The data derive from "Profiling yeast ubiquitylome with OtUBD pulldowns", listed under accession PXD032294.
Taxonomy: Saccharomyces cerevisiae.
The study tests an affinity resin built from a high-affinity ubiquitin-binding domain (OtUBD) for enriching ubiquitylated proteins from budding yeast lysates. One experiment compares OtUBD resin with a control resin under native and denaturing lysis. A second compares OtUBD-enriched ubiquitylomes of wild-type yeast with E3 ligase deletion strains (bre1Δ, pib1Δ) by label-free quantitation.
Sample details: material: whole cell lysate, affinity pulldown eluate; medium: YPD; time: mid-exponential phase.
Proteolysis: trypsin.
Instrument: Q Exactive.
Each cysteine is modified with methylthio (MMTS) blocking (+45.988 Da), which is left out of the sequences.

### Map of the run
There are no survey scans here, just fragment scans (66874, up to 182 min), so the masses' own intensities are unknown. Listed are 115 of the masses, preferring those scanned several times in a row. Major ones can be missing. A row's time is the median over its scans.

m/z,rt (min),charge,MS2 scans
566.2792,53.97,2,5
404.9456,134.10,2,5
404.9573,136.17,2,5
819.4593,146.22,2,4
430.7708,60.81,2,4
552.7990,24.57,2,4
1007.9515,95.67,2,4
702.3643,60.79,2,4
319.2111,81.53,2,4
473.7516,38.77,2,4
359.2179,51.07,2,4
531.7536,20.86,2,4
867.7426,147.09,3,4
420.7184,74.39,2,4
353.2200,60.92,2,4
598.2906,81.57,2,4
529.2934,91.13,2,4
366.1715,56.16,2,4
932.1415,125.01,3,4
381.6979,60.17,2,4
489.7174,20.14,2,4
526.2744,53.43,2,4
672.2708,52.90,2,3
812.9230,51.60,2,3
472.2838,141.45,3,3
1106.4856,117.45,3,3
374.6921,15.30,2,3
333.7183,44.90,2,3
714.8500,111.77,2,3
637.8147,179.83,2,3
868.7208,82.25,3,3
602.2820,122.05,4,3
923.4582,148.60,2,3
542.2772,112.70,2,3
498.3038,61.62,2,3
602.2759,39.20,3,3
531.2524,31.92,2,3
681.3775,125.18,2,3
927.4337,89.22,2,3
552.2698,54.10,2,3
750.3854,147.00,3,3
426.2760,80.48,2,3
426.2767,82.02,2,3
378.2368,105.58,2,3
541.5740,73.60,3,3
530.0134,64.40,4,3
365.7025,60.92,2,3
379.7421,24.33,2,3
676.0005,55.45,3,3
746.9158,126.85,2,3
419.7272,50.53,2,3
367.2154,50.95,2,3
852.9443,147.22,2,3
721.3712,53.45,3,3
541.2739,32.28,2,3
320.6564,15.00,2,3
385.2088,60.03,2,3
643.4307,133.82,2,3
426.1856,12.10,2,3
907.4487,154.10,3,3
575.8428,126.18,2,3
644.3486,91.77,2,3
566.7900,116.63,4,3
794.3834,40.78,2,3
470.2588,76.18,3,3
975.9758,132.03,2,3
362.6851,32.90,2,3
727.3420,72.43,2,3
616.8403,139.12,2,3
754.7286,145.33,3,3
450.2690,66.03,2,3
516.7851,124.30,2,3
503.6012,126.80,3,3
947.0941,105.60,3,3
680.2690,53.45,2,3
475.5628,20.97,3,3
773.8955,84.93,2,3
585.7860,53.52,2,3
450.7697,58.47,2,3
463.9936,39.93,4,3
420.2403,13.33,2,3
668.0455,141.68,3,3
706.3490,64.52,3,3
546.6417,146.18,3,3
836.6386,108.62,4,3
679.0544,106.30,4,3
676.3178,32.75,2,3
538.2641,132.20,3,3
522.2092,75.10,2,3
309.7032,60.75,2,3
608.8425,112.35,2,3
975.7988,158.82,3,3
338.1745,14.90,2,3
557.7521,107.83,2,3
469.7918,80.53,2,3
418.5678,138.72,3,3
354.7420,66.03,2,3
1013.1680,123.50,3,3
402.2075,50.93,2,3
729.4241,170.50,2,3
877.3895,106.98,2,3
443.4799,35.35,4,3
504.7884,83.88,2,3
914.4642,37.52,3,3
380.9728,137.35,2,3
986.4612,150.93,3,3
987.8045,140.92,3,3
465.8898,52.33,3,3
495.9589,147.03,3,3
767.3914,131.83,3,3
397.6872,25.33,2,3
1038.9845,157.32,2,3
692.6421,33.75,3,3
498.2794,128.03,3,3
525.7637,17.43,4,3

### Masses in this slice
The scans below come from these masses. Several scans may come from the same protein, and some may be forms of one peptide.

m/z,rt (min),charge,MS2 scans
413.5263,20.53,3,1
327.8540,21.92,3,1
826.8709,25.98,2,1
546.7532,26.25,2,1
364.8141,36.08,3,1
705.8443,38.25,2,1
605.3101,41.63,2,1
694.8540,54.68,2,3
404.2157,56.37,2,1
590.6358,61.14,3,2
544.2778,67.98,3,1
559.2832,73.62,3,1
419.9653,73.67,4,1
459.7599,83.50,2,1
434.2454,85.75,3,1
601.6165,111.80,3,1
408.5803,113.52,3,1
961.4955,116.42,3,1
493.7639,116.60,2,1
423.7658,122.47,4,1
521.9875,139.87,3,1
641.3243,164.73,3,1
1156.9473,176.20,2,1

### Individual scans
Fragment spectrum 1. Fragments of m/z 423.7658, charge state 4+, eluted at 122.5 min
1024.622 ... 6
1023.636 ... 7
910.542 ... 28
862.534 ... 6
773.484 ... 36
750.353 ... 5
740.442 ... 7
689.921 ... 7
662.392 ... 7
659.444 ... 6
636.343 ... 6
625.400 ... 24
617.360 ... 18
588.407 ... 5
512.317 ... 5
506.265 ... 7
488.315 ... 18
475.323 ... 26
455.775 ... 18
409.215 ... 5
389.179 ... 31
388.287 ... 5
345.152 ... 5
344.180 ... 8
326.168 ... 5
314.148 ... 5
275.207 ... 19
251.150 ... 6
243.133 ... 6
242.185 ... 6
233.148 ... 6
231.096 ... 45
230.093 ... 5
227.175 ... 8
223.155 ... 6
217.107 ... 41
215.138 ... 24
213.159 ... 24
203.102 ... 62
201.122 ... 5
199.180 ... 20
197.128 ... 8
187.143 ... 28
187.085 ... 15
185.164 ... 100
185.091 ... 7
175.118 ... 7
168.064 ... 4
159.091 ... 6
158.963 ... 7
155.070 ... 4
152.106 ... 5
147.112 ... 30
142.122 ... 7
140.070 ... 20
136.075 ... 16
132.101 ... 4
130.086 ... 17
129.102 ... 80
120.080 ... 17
Fragment assignments: y1+ = 147.112; y2+ = 275.207; y3+ = 388.287; y4+ = 475.323; y5+ = 588.407; y6+ = 659.444; y7+ = 773.484; y8+ = 910.542; y8++ = 455.775; y9++ = 512.317; y11++ = 625.400; y12++ = 689.921; y13++ = 740.442; b2+ = 213.159; y1-H2O+ = 129.102; y1-NH3+ = 130.086; a2+ = 185.164; internal LTE-H2O = 326.168; internal LTE = 344.180
Rank 1: VLTELLLHNAISLKK (99%)
From: Translation initiation factor eIF2B subunit delta (GCD2, P12754)

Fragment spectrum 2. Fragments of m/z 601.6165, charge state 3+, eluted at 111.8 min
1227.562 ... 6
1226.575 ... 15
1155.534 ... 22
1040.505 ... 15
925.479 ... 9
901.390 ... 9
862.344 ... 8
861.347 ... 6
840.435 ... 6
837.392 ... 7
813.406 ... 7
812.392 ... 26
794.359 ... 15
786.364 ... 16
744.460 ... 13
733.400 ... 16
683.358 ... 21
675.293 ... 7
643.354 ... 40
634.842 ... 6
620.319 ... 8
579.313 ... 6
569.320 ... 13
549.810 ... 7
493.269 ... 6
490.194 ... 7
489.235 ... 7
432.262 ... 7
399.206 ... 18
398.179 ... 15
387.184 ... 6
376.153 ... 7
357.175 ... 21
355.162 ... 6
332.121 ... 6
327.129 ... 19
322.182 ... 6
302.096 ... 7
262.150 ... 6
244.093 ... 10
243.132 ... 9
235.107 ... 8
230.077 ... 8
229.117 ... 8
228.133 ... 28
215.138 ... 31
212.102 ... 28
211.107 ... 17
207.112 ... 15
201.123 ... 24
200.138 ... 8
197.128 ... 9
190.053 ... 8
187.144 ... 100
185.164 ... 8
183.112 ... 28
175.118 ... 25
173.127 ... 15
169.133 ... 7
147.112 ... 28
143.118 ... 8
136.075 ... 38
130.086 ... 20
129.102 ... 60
Fragment assignments: y1+ = 175.118; y2+ = 262.150; y3+ = 399.206; y5+ = 569.320; y6+ = 683.358; y7+ = 812.392; y8+ = 925.479; y9+ = 1040.505; y10+ = 1155.534; y11+ = 1226.575; b2+ = 228.133; b2-NH3+ = 211.107; a2+ = 200.138; internal ADD = 302.096; internal LEN = 357.175
Rank 1: LNDSFADDLENGLHSR (99%)
From: UPF0357 protein YCL012C (YCL012C, Q8J0M4)

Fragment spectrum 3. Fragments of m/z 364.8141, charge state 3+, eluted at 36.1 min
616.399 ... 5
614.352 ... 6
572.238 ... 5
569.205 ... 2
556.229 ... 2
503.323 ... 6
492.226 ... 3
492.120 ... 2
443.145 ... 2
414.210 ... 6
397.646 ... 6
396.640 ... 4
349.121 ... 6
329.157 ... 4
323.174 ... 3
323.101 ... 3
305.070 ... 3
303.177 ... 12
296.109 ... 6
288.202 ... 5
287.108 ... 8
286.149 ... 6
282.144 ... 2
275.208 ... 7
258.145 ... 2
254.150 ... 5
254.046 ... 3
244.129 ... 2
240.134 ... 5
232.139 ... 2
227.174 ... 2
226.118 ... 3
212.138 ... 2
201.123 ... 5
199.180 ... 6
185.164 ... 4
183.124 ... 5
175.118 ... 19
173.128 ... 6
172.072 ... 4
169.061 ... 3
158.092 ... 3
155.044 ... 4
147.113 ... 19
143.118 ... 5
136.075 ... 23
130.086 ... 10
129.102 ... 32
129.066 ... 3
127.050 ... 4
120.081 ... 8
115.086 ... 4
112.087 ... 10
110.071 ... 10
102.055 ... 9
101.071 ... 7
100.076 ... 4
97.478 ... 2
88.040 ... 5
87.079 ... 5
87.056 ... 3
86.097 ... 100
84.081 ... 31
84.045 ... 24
Fragment assignments: none made
Rank 1: unassigned

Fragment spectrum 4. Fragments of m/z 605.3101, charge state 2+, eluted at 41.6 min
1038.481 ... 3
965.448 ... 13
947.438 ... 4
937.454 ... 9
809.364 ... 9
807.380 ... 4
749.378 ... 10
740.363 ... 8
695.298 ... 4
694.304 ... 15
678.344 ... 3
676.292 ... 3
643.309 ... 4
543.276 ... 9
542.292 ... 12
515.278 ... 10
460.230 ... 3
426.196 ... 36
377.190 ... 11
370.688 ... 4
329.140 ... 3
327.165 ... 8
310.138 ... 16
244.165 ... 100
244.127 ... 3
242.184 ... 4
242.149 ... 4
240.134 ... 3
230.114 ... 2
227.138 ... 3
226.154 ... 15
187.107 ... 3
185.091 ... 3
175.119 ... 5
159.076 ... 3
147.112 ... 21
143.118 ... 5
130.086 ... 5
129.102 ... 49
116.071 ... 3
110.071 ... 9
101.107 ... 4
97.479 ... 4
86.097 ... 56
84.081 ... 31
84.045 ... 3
Fragment assignments: none made
Rank 1: unknown

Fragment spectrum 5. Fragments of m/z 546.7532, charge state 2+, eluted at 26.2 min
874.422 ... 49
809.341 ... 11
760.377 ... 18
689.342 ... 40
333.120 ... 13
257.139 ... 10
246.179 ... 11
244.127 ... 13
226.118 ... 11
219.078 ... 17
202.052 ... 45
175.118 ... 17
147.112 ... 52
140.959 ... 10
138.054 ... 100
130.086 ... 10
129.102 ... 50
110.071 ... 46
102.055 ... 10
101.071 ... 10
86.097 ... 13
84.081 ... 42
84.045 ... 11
Fragment assignments: y1+ = 147.112; y2+ = 246.179; y6+ = 689.342; y7+ = 760.377; y8+ = 874.422; b2+ = 219.078; b3+ = 333.120; y1-H2O+ = 129.102; y1-NH3+ = 130.086; Imm-E-H2O = 84.045; Imm-K-NH3 = 84.081; Imm-E = 102.055
Rank 1: AM(ox)NAAENEVK (99%)
From: Sphingolipid C4-hydroxylase SUR2 (SUR2, P38992)

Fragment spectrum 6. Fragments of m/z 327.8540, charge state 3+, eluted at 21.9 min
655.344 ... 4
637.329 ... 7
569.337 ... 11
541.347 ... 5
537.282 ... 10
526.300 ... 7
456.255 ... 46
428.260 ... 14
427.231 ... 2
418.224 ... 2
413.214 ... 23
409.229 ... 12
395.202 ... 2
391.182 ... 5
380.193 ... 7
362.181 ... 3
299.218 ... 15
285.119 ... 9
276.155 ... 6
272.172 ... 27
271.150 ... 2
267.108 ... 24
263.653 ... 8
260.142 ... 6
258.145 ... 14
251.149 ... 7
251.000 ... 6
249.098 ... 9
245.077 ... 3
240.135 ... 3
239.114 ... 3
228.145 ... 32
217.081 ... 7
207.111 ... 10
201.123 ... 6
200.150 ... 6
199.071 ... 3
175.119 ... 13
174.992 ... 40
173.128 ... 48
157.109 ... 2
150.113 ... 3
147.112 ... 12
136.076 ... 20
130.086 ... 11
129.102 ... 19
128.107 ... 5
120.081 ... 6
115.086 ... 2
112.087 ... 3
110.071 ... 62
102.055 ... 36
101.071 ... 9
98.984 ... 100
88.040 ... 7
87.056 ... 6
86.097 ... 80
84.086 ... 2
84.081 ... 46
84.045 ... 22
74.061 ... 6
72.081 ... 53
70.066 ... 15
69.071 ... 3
Fragment assignments: y1+ = 147.112; y1++ = 74.061; y2+ = 276.155; y3+ = 413.214; y3++ = 207.111; y4+ = 526.300; y4++ = 263.653; y5+ = 655.344; b2+ = 228.145; b4+ = 456.255; b5+ = 569.337; b7++ = 418.224; y1-H2O+ = 129.102; y1-NH3+ = 130.086; y2-H2O+ = 258.145; y3-H2O+ = 395.202; y5-H2O+ = 637.329; a2+ = 200.150; a3+ = 299.218; a4+ = 428.260; a5+ = 541.347; internal HE-CO = 239.114; internal HE-H2O = 249.098; internal IH = 251.149; internal HE = 267.108; internal EIH-H2O = 362.181; internal EIH = 380.193; Imm-V = 72.081; Imm-E-H2O = 84.045; Imm-K-NH3 = 84.081; Imm-L/I = 86.097; Imm-E = 102.055; Imm-H = 110.071; Imm-R-NH3 = 112.087
Rank 1: RAVEIHEK (99%)
From: Clathrin light chain (CLC1, P17891)

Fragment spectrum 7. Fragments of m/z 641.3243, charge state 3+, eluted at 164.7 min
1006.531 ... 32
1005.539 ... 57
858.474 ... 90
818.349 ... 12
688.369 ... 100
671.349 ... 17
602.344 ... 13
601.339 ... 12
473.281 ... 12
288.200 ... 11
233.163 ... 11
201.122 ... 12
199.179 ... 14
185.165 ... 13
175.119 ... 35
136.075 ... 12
Fragment assignments: y1+ = 175.119; y2+ = 288.200; y4+ = 473.281; y5+ = 601.339; y6+ = 688.369; y8+ = 858.474; y9+ = 1005.539; b8+ = 818.349; y6-NH3+ = 671.349; internal IS = 201.122
Rank 1: AANDLACLVFGISQNAIR (90%)
From: Serine/threonine-protein kinase PSK1 (PSK1, P31374)

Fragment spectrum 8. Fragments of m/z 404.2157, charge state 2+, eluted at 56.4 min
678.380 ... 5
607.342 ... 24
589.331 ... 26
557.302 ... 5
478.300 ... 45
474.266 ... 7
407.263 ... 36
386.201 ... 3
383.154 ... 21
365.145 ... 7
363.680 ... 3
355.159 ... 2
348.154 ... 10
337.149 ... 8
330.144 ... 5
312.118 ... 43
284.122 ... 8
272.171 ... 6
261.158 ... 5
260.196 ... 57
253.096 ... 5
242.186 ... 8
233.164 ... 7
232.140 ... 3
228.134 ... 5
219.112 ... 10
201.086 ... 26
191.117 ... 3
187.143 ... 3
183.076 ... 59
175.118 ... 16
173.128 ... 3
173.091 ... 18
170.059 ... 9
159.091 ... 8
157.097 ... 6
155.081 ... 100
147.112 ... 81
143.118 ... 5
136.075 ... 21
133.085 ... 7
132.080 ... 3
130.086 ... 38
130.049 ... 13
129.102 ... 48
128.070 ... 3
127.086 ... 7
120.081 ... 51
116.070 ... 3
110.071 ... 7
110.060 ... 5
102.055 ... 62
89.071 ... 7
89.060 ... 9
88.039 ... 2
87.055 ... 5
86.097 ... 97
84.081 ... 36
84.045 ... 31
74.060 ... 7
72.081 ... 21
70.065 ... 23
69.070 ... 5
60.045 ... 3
Fragment assignments: y1+ = 147.112; y2+ = 260.196; y3+ = 407.263; y4+ = 478.300; y5+ = 607.342; y6+ = 678.380; b2+ = 201.086; y1-H2O+ = 129.102; y1-NH3+ = 130.086; y2-H2O+ = 242.186; y5-H2O+ = 589.331; b2-H2O+ = 183.076; b3-H2O+ = 312.118; b4-H2O+ = 383.154; a1+ = 102.055; a2+ = 173.091; internal AF-CO = 191.117; internal AF = 219.112; internal FL-CO = 233.164; internal FL = 261.158; internal EAF-H2O = 330.144; internal EAF = 348.154; Imm-E-H2O = 84.045; Imm-K-NH3 = 84.081; Imm-L/I = 86.097; Imm-F = 120.081
Rank 1: EAEAFLK (99%)
From: Clathrin light chain (CLC1, P17891)

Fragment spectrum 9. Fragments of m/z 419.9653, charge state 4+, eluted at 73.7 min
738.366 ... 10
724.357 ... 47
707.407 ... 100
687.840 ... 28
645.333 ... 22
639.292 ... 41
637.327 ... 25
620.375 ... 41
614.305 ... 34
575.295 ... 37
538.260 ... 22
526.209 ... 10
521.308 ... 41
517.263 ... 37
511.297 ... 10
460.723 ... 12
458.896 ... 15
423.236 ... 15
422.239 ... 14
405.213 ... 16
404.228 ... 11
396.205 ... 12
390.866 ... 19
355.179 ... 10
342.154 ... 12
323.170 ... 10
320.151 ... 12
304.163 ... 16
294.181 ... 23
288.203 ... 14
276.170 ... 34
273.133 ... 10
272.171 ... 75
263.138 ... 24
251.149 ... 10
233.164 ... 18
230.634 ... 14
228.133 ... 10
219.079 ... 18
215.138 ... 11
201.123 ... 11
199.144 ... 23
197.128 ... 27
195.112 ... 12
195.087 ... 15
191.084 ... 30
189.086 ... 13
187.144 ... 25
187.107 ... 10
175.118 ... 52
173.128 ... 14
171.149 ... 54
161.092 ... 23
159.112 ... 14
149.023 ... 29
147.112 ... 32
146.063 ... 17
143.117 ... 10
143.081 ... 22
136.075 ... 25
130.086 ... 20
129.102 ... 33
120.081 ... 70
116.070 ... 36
Fragment assignments: y1+ = 175.118; y3++ = 230.634; y6++ = 396.205; y7++ = 460.723; y8++ = 517.263; y9+++ = 390.866; y10++ = 614.305; y11++ = 687.840; y11+++ = 458.896; b2+ = 189.086; a2+ = 161.092; internal FGH = 342.154; Imm-F = 120.081
Rank 1: STLFGHLETTEERR isolated at M+1 (99%)
From: Translation initiation factor eIF2B subunit delta (GCD2, P12754)

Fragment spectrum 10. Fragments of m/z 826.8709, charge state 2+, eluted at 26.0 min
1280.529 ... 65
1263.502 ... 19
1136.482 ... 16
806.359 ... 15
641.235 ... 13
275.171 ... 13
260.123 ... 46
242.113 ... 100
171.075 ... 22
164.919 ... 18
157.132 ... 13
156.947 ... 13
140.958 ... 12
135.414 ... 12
Fragment assignments: y2+ = 275.171; y7+ = 806.359; y10+ = 1136.482; y12+ = 1280.529; b3+ = 260.123; y12-NH3+ = 1263.502; b2-H2O+ = 171.075; b3-H2O+ = 242.113
Rank 1: TSAIGSNSENNTSDQK (90%)
From: Ubiquitin-like-specific protease 1 (ULP1, Q02724)

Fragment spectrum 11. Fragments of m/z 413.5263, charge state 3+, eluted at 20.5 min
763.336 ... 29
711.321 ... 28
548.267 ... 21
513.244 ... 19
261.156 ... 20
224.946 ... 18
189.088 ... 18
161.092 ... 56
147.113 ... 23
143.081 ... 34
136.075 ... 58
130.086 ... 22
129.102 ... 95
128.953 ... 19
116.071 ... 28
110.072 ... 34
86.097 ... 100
Fragment assignments: y1+ = 147.113; y2+ = 261.156; y4+ = 513.244; y6+ = 763.336; b2+ = 189.088; y1-H2O+ = 129.102; y1-NH3+ = 130.086; a2+ = 161.092; Imm-H = 110.072; Imm-Y = 136.075
Rank 1: TSSTVYSHDNK (99%)
From: Serine/threonine-protein kinase VPS15 (VPS15, P22219)

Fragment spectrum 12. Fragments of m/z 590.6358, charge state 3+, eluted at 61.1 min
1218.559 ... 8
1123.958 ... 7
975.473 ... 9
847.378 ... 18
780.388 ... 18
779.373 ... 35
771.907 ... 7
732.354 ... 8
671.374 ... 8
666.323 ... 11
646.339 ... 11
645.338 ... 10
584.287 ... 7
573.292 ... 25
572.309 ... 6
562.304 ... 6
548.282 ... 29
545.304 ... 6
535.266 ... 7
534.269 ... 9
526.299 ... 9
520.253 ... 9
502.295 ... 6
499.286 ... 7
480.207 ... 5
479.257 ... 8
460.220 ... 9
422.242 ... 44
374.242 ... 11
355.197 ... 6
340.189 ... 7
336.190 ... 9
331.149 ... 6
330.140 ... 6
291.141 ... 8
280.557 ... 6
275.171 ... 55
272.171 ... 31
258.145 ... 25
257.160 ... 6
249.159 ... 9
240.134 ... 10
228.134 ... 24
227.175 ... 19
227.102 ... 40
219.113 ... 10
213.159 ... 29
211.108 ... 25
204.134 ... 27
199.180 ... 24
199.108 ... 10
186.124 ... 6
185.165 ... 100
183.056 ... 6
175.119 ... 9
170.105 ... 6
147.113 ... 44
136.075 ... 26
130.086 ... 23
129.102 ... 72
Fragment assignments: y1+ = 147.113; y2+ = 275.171; y3+ = 374.242; y4+ = 502.295; y6+ = 732.354; y7+ = 847.378; y8+ = 975.473; y10+ = 1218.559; y11++ = 666.323; y13++ = 779.373; b2+ = 213.159; y1-H2O+ = 129.102; y1-NH3+ = 130.086; y2-H2O+ = 257.160; y2-NH3+ = 258.145; a2+ = 185.165; internal PEL = 340.189
Rank 1: LVPELNEKDDDQVQK (99%)
From: Ubiquitin-like-specific protease 1 (ULP1, Q02724)

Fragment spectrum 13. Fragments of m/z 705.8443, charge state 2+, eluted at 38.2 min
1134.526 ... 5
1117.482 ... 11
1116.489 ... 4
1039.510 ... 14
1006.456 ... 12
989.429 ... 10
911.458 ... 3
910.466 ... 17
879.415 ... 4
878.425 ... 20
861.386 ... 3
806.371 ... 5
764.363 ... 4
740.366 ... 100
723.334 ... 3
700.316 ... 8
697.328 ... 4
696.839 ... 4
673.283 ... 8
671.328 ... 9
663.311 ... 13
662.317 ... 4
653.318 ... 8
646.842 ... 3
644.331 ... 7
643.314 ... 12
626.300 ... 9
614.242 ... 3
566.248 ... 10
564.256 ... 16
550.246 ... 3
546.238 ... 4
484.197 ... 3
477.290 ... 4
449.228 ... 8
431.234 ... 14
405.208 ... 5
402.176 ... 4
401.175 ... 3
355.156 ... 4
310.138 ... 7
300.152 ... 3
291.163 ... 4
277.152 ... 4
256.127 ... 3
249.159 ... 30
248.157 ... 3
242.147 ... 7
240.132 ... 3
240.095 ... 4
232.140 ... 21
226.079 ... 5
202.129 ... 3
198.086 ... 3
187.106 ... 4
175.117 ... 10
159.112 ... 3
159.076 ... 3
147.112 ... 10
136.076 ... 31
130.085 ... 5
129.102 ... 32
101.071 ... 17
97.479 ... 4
Fragment assignments: y1+ = 147.112; y2+ = 248.157; y4+ = 449.228; y5+ = 564.256; y6+ = 663.311; y7+ = 764.363; y8+ = 878.425; y9+ = 1006.456; y10+ = 1134.526; b2+ = 277.152; b3+ = 405.208; y1-H2O+ = 129.102; y1-NH3+ = 130.085; y5-H2O+ = 546.238; y8-NH3+ = 861.386; y9-NH3+ = 989.429; y10-NH3+ = 1117.482; a2+ = 249.159; precursor-H2O++ = 696.839; precursor-NH3++ = 697.328; Imm-Q = 101.071; Imm-Y = 136.076
Rank 1: YLQQNTVDNSTK (99%)
From: Protein PDC2 (PDC2, P32896)

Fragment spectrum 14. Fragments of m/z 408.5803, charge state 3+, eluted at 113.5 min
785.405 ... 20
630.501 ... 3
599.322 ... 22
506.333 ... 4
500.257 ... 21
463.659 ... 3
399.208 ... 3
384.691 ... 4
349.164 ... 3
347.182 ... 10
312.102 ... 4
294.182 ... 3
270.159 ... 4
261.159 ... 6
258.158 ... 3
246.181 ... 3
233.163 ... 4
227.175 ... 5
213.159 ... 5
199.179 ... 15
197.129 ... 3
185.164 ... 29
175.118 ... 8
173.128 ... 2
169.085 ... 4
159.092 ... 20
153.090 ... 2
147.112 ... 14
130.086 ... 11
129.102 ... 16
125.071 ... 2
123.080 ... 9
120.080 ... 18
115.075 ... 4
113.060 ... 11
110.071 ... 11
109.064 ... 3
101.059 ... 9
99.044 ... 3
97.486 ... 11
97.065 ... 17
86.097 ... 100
Fragment assignments: y1+ = 175.118; y3+ = 399.208; y4+ = 500.257; y5+ = 599.322; y6+ = 785.405; b2+ = 213.159; y6-NH3++ = 384.691; a2+ = 185.164; internal IL-CO = 199.179; internal IL = 227.175; Imm-L/I = 86.097; Imm-H = 110.071; Imm-W = 159.092
Rank 1: VILLWVTHSR (95%)
From: Serine/threonine-protein kinase PSK1 (PSK1, P31374)

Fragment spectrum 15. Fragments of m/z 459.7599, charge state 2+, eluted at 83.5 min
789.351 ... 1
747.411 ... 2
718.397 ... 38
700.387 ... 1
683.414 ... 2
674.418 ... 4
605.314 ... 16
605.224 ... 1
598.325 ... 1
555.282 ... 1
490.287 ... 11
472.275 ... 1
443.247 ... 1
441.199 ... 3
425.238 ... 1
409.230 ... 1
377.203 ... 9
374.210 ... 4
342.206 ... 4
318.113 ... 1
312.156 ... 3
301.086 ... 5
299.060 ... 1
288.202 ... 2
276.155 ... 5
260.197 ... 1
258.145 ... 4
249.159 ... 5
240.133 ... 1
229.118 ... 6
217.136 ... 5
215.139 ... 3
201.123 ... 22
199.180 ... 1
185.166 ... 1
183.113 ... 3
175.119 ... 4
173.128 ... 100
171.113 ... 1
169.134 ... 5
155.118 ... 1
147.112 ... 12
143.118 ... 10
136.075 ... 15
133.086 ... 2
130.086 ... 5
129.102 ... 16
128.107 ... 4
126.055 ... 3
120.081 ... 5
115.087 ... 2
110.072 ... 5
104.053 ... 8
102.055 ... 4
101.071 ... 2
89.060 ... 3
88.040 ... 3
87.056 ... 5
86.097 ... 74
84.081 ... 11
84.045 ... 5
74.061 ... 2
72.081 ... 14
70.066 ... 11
Fragment assignments: y1+ = 147.112; y2+ = 276.155; y3+ = 377.203; y4+ = 490.287; y5+ = 605.314; y6+ = 718.397; b2+ = 201.123; y1-H2O+ = 129.102; y1-NH3+ = 130.086; y2-H2O+ = 258.145; y4-H2O+ = 472.275; y6-H2O+ = 700.387; b2-H2O+ = 183.113; a2+ = 173.128; internal LT = 215.139; internal ID = 229.118; internal IDLT = 443.247; Imm-T = 74.061; Imm-E-H2O = 84.045; Imm-K-NH3 = 84.081; Imm-L/I = 86.097; Imm-D = 88.040; Imm-E = 102.055
Rank 1: SIIDLTEK (99%)
From: Ubiquitin-like-specific protease 1 (ULP1, Q02724)

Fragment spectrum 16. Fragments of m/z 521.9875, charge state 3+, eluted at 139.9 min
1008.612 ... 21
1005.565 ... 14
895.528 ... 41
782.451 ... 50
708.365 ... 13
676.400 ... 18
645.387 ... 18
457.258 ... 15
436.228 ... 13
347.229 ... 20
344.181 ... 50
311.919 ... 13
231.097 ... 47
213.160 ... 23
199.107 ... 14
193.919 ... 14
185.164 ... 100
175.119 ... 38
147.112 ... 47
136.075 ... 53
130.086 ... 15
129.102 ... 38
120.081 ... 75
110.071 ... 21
Against scan 1, the neutral mass is about 128.09 Da lighter. Recurring here: that scan's b2+ and y1+. Shifted by that mass, divided by the ion's charge: that scan's y4+ to 347.229 (y3+ here), y7+ to 645.387 (y6+ here), y8+ to 782.451 (y7+ here), y13++ to 676.400 (y12++ here).
Fragment assignments: y1+ = 147.112; y3+ = 347.229; y6+ = 645.387; y7+ = 782.451; y8+ = 895.528; y9+ = 1008.612; y12++ = 676.400; b2+ = 213.160; y1-H2O+ = 129.102; y1-NH3+ = 130.086; a2+ = 185.164; internal TE = 231.097; internal LTE = 344.181; internal LHNA = 436.228; Imm-H = 110.071
Rank 1: VLTELLLHNAISLK (99%)
From: Translation initiation factor eIF2B subunit delta (GCD2, P12754)

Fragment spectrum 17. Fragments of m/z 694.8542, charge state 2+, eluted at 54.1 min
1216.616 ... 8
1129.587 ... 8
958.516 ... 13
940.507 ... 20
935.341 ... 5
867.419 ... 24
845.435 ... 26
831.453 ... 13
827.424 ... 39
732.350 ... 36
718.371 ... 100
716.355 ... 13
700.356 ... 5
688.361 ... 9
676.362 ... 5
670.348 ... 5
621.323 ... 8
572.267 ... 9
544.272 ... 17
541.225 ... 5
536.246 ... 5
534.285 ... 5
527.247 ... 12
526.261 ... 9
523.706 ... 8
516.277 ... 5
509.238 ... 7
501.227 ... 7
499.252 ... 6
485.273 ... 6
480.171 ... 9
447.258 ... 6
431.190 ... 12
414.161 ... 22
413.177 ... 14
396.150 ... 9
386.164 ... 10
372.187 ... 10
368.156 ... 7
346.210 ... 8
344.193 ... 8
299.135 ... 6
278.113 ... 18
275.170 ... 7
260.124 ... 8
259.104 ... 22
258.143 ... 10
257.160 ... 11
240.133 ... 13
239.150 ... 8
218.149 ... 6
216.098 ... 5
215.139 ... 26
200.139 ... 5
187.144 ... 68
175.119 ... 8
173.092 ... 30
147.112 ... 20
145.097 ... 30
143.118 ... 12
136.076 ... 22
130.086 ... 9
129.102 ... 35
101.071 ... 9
Fragment assignments: none made
Rank 1: no reliable match

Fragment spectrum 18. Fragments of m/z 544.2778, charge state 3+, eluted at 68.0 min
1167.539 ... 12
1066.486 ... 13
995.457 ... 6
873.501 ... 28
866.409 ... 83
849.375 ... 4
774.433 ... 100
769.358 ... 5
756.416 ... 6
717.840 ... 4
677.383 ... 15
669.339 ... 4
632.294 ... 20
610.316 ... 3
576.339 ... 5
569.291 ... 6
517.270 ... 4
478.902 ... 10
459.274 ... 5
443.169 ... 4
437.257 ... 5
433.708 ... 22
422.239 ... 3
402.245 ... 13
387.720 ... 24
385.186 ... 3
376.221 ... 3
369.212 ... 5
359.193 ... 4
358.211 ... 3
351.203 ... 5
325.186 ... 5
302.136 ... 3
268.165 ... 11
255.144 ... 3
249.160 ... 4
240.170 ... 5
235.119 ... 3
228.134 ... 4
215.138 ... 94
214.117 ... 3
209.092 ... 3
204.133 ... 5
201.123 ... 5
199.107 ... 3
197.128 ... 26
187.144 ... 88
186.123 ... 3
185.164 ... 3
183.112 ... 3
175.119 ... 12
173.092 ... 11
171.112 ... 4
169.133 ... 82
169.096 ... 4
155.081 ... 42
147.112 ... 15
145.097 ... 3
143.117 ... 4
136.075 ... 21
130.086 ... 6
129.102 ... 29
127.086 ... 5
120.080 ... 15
Fragment assignments: y1+ = 175.119; y3+ = 402.245; y4+ = 517.270; y5+ = 632.294; y6+ = 769.358; y6++ = 385.186; y7+ = 866.409; y7++ = 433.708; y8+ = 995.457; y9+ = 1066.486; y10+ = 1167.539; y13++ = 717.840; y13+++ = 478.902; b2+ = 197.128; b4+ = 351.203; y7-NH3+ = 849.375; a2+ = 169.133; internal PGI = 268.165; internal TAE = 302.136; internal PGIT = 369.212; internal PGITAE = 569.291
Rank 1: PVPGITAEPHDDNLR (99%)
From: Ubiquitin-conjugating enzyme E2 13 (UBC13, P52490)

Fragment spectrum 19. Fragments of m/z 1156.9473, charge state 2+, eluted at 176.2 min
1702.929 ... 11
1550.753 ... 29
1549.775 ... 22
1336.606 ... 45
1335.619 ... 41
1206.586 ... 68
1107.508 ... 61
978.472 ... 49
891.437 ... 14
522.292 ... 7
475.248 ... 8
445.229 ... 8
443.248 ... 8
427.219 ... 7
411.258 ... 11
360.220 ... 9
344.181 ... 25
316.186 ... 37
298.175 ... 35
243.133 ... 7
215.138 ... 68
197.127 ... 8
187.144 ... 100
Fragment assignments: none made
Rank 1: none found

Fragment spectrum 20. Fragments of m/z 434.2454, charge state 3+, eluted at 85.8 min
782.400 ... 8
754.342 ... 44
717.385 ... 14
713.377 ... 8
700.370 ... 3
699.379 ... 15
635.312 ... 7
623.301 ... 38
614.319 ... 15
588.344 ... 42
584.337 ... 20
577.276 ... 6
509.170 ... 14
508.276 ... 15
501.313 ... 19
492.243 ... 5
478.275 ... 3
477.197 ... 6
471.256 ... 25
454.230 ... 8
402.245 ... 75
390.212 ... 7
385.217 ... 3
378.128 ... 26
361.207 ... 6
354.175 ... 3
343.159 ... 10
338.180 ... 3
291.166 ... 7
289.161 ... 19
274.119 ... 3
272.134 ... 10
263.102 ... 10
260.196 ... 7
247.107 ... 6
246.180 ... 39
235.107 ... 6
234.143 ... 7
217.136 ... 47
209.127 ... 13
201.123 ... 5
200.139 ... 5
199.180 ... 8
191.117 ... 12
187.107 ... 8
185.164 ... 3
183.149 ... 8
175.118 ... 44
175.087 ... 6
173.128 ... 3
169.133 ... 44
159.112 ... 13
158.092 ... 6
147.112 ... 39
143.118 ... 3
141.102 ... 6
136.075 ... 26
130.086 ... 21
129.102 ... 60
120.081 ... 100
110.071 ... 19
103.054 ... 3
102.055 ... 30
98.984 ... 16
Fragment assignments: y1+ = 175.118; y2+ = 289.161; y3+ = 402.245; y4+ = 501.313; y5+ = 588.344; y6+ = 717.385; b4+ = 471.256; b5+ = 584.337; b6+ = 713.377; y1-NH3+ = 158.092; y2-NH3+ = 272.134; y3-NH3+ = 385.217; y6-H2O+ = 699.379; b3-H2O+ = 354.175; b4-NH3+ = 454.230; b7-H2O+ = 782.400; internal NEV = 343.159; Imm-E = 102.055
Rank 1: KNEVLESVLNR (99%)
From: Protein PDC2 (PDC2, P32896)

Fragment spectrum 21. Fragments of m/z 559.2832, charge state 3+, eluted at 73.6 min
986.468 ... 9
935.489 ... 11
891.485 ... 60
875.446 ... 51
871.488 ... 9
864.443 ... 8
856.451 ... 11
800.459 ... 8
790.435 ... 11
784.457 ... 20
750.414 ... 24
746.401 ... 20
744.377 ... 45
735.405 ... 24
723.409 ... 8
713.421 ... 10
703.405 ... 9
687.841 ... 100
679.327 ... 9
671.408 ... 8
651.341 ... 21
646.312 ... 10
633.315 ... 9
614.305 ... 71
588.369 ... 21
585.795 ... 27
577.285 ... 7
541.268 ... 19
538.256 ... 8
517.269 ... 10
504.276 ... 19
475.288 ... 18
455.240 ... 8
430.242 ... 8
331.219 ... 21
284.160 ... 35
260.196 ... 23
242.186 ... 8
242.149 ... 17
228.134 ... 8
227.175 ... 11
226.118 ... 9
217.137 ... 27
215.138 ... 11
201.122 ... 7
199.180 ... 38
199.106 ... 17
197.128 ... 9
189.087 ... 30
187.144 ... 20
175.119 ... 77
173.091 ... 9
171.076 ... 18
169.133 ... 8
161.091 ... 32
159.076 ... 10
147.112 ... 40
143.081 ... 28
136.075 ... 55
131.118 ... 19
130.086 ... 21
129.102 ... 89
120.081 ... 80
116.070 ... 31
Fragment assignments: y1+ = 175.119; y2+ = 331.219; y8++ = 517.269; y9++ = 585.795; y10++ = 614.305; y11++ = 687.841; y12++ = 744.377; b2+ = 189.087; y9-NH3++ = 577.285; y11-NH3++ = 679.327; b2-H2O+ = 171.076; b3-H2O+ = 284.160; a2+ = 161.091; internal LFGH = 455.240; Imm-F = 120.081
Rank 1: STLFGHLETTEERR (99%)
From: Translation initiation factor eIF2B subunit delta (GCD2, P12754)

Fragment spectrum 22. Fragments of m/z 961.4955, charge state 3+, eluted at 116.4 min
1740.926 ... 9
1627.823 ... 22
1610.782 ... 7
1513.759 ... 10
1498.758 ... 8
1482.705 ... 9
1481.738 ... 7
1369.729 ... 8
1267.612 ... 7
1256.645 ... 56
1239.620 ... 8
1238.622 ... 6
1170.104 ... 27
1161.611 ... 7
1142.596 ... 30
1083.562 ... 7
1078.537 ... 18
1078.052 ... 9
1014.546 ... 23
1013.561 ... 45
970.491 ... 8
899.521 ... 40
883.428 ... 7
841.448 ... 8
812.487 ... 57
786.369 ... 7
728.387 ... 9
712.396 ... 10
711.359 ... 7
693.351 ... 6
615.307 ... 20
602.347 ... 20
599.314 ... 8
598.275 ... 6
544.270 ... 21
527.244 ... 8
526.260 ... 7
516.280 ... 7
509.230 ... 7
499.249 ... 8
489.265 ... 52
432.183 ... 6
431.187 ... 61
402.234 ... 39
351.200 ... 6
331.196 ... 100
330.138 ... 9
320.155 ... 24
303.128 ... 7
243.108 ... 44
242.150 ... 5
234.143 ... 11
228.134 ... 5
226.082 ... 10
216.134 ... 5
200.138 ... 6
Fragment assignments: y2+ = 234.143; y3+ = 331.196; y4+ = 402.234; y5+ = 489.265; y6+ = 602.347; y8+ = 812.487; y9+ = 899.521; y10+ = 1013.561; y12+ = 1256.645; y13+ = 1369.729; y14+ = 1498.758; y15+ = 1627.823; y20++ = 1078.052; y22++ = 1170.104; b3+ = 303.128; b4+ = 431.187; b5+ = 544.270; b6+ = 615.307; b7+ = 728.387; b14+ = 1513.759; y2-H2O+ = 216.134; y12-NH3+ = 1239.620; y14-NH3+ = 1481.738; y15-NH3+ = 1610.782; b5-H2O+ = 526.260; b5-NH3+ = 527.244; b6-NH3+ = 598.275; b7-NH3+ = 711.359; b12-NH3+ = 1238.622; a5+ = 516.280; internal IN-CO = 200.138; internal IN = 228.134; internal QI = 242.150; internal NQ = 243.108; internal SNQ = 330.138
Rank 1: TSNQIALGNDKIEEINENSPLLSAPSK (99%)
From: Vacuolar basic amino acid transporter 4 (VBA4, Q04602)

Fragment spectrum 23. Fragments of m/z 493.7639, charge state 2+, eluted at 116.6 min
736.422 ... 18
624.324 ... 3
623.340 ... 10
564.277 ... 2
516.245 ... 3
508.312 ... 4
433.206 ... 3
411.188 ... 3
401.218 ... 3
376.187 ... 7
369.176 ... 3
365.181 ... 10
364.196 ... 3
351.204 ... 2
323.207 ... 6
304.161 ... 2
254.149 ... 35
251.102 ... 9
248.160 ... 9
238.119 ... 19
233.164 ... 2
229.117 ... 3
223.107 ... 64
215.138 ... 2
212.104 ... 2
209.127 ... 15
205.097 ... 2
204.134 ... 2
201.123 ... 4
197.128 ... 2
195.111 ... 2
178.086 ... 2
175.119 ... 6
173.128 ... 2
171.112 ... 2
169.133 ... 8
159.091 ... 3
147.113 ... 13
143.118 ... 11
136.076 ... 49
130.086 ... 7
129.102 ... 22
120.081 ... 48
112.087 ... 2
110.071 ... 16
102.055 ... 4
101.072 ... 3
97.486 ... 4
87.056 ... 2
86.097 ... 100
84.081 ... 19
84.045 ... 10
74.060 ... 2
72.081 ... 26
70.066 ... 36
Fragment assignments: y1+ = 147.113; y2+ = 248.160; y4+ = 508.312; y5+ = 623.340; y6+ = 736.422; b2+ = 251.102; y1-H2O+ = 129.102; y1-NH3+ = 130.086; a2+ = 223.107; internal LT-H2O = 197.128; internal ID-CO = 201.123; internal LT = 215.138; internal ID = 229.117; internal IDF = 376.187; Imm-T = 74.060; Imm-K-NH3 = 84.081; Imm-L/I = 86.097; Imm-F = 120.081; Imm-Y = 136.076
Rank 1: SYIDFLTK (99%)
From: Uncharacterized protein YBR225W (YBR225W, P38321)

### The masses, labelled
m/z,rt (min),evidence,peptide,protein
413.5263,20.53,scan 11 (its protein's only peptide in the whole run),TSSTVYSHDNK,VPS15 (rests on one peptide)
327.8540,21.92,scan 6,RAVEIHEK,CLC1
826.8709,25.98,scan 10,TSAIGSNSENNTSDQK,ULP1
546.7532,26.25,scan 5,AM(ox)NAAENEVK,SUR2
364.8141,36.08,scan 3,no label,-
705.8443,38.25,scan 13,YLQQNTVDNSTK,PDC2
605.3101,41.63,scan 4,no label,-
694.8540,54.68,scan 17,no label,-
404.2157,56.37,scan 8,EAEAFLK,CLC1
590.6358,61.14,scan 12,LVPELNEKDDDQVQK,ULP1
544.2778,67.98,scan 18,PVPGITAEPHDDNLR,UBC13
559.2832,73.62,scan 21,STLFGHLETTEERR,GCD2
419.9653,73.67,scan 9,STLFGHLETTEERR isolated at M+1,GCD2
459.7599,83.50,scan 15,SIIDLTEK,ULP1
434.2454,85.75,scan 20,KNEVLESVLNR,PDC2
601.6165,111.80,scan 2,LNDSFADDLENGLHSR,YCL012C
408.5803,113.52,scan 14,VILLWVTHSR,PSK1
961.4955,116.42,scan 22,TSNQIALGNDKIEEINENSPLLSAPSK,VBA4
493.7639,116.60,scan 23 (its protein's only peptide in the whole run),SYIDFLTK,YBR225W (rests on one peptide)
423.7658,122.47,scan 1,VLTELLLHNAISLKK,GCD2
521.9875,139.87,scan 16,VLTELLLHNAISLK,GCD2
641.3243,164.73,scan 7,AANDLACLVFGISQNAIR,PSK1
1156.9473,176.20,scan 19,no label,-

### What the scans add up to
- Scans 1, 9, 16 and 21: 3 peptides of Translation initiation factor eIF2B subunit delta (GCD2, P12754). These scans cover residues 106-119 and 408-422 of its 651 residues.
- Scans 6 and 8: 2 peptides of Clathrin light chain (CLC1, P17891). These scans cover residues 128-135 and 175-181 of its 233 residues.
- Scans 7 and 14: 2 peptides of Serine/threonine-protein kinase PSK1 (PSK1, P31374). These scans cover residues 476-493 and 866-875 of its 1356 residues.
- Scans 10, 12 and 15: 3 peptides of Ubiquitin-like-specific protease 1 (ULP1, Q02724). These scans cover residues 215-230, 308-315 and 403-417 of its 621 residues.
- Scans 13 and 20: 2 peptides of Protein PDC2 (PDC2, P32896). These scans cover residues 429-439 and 566-577 of its 925 residues.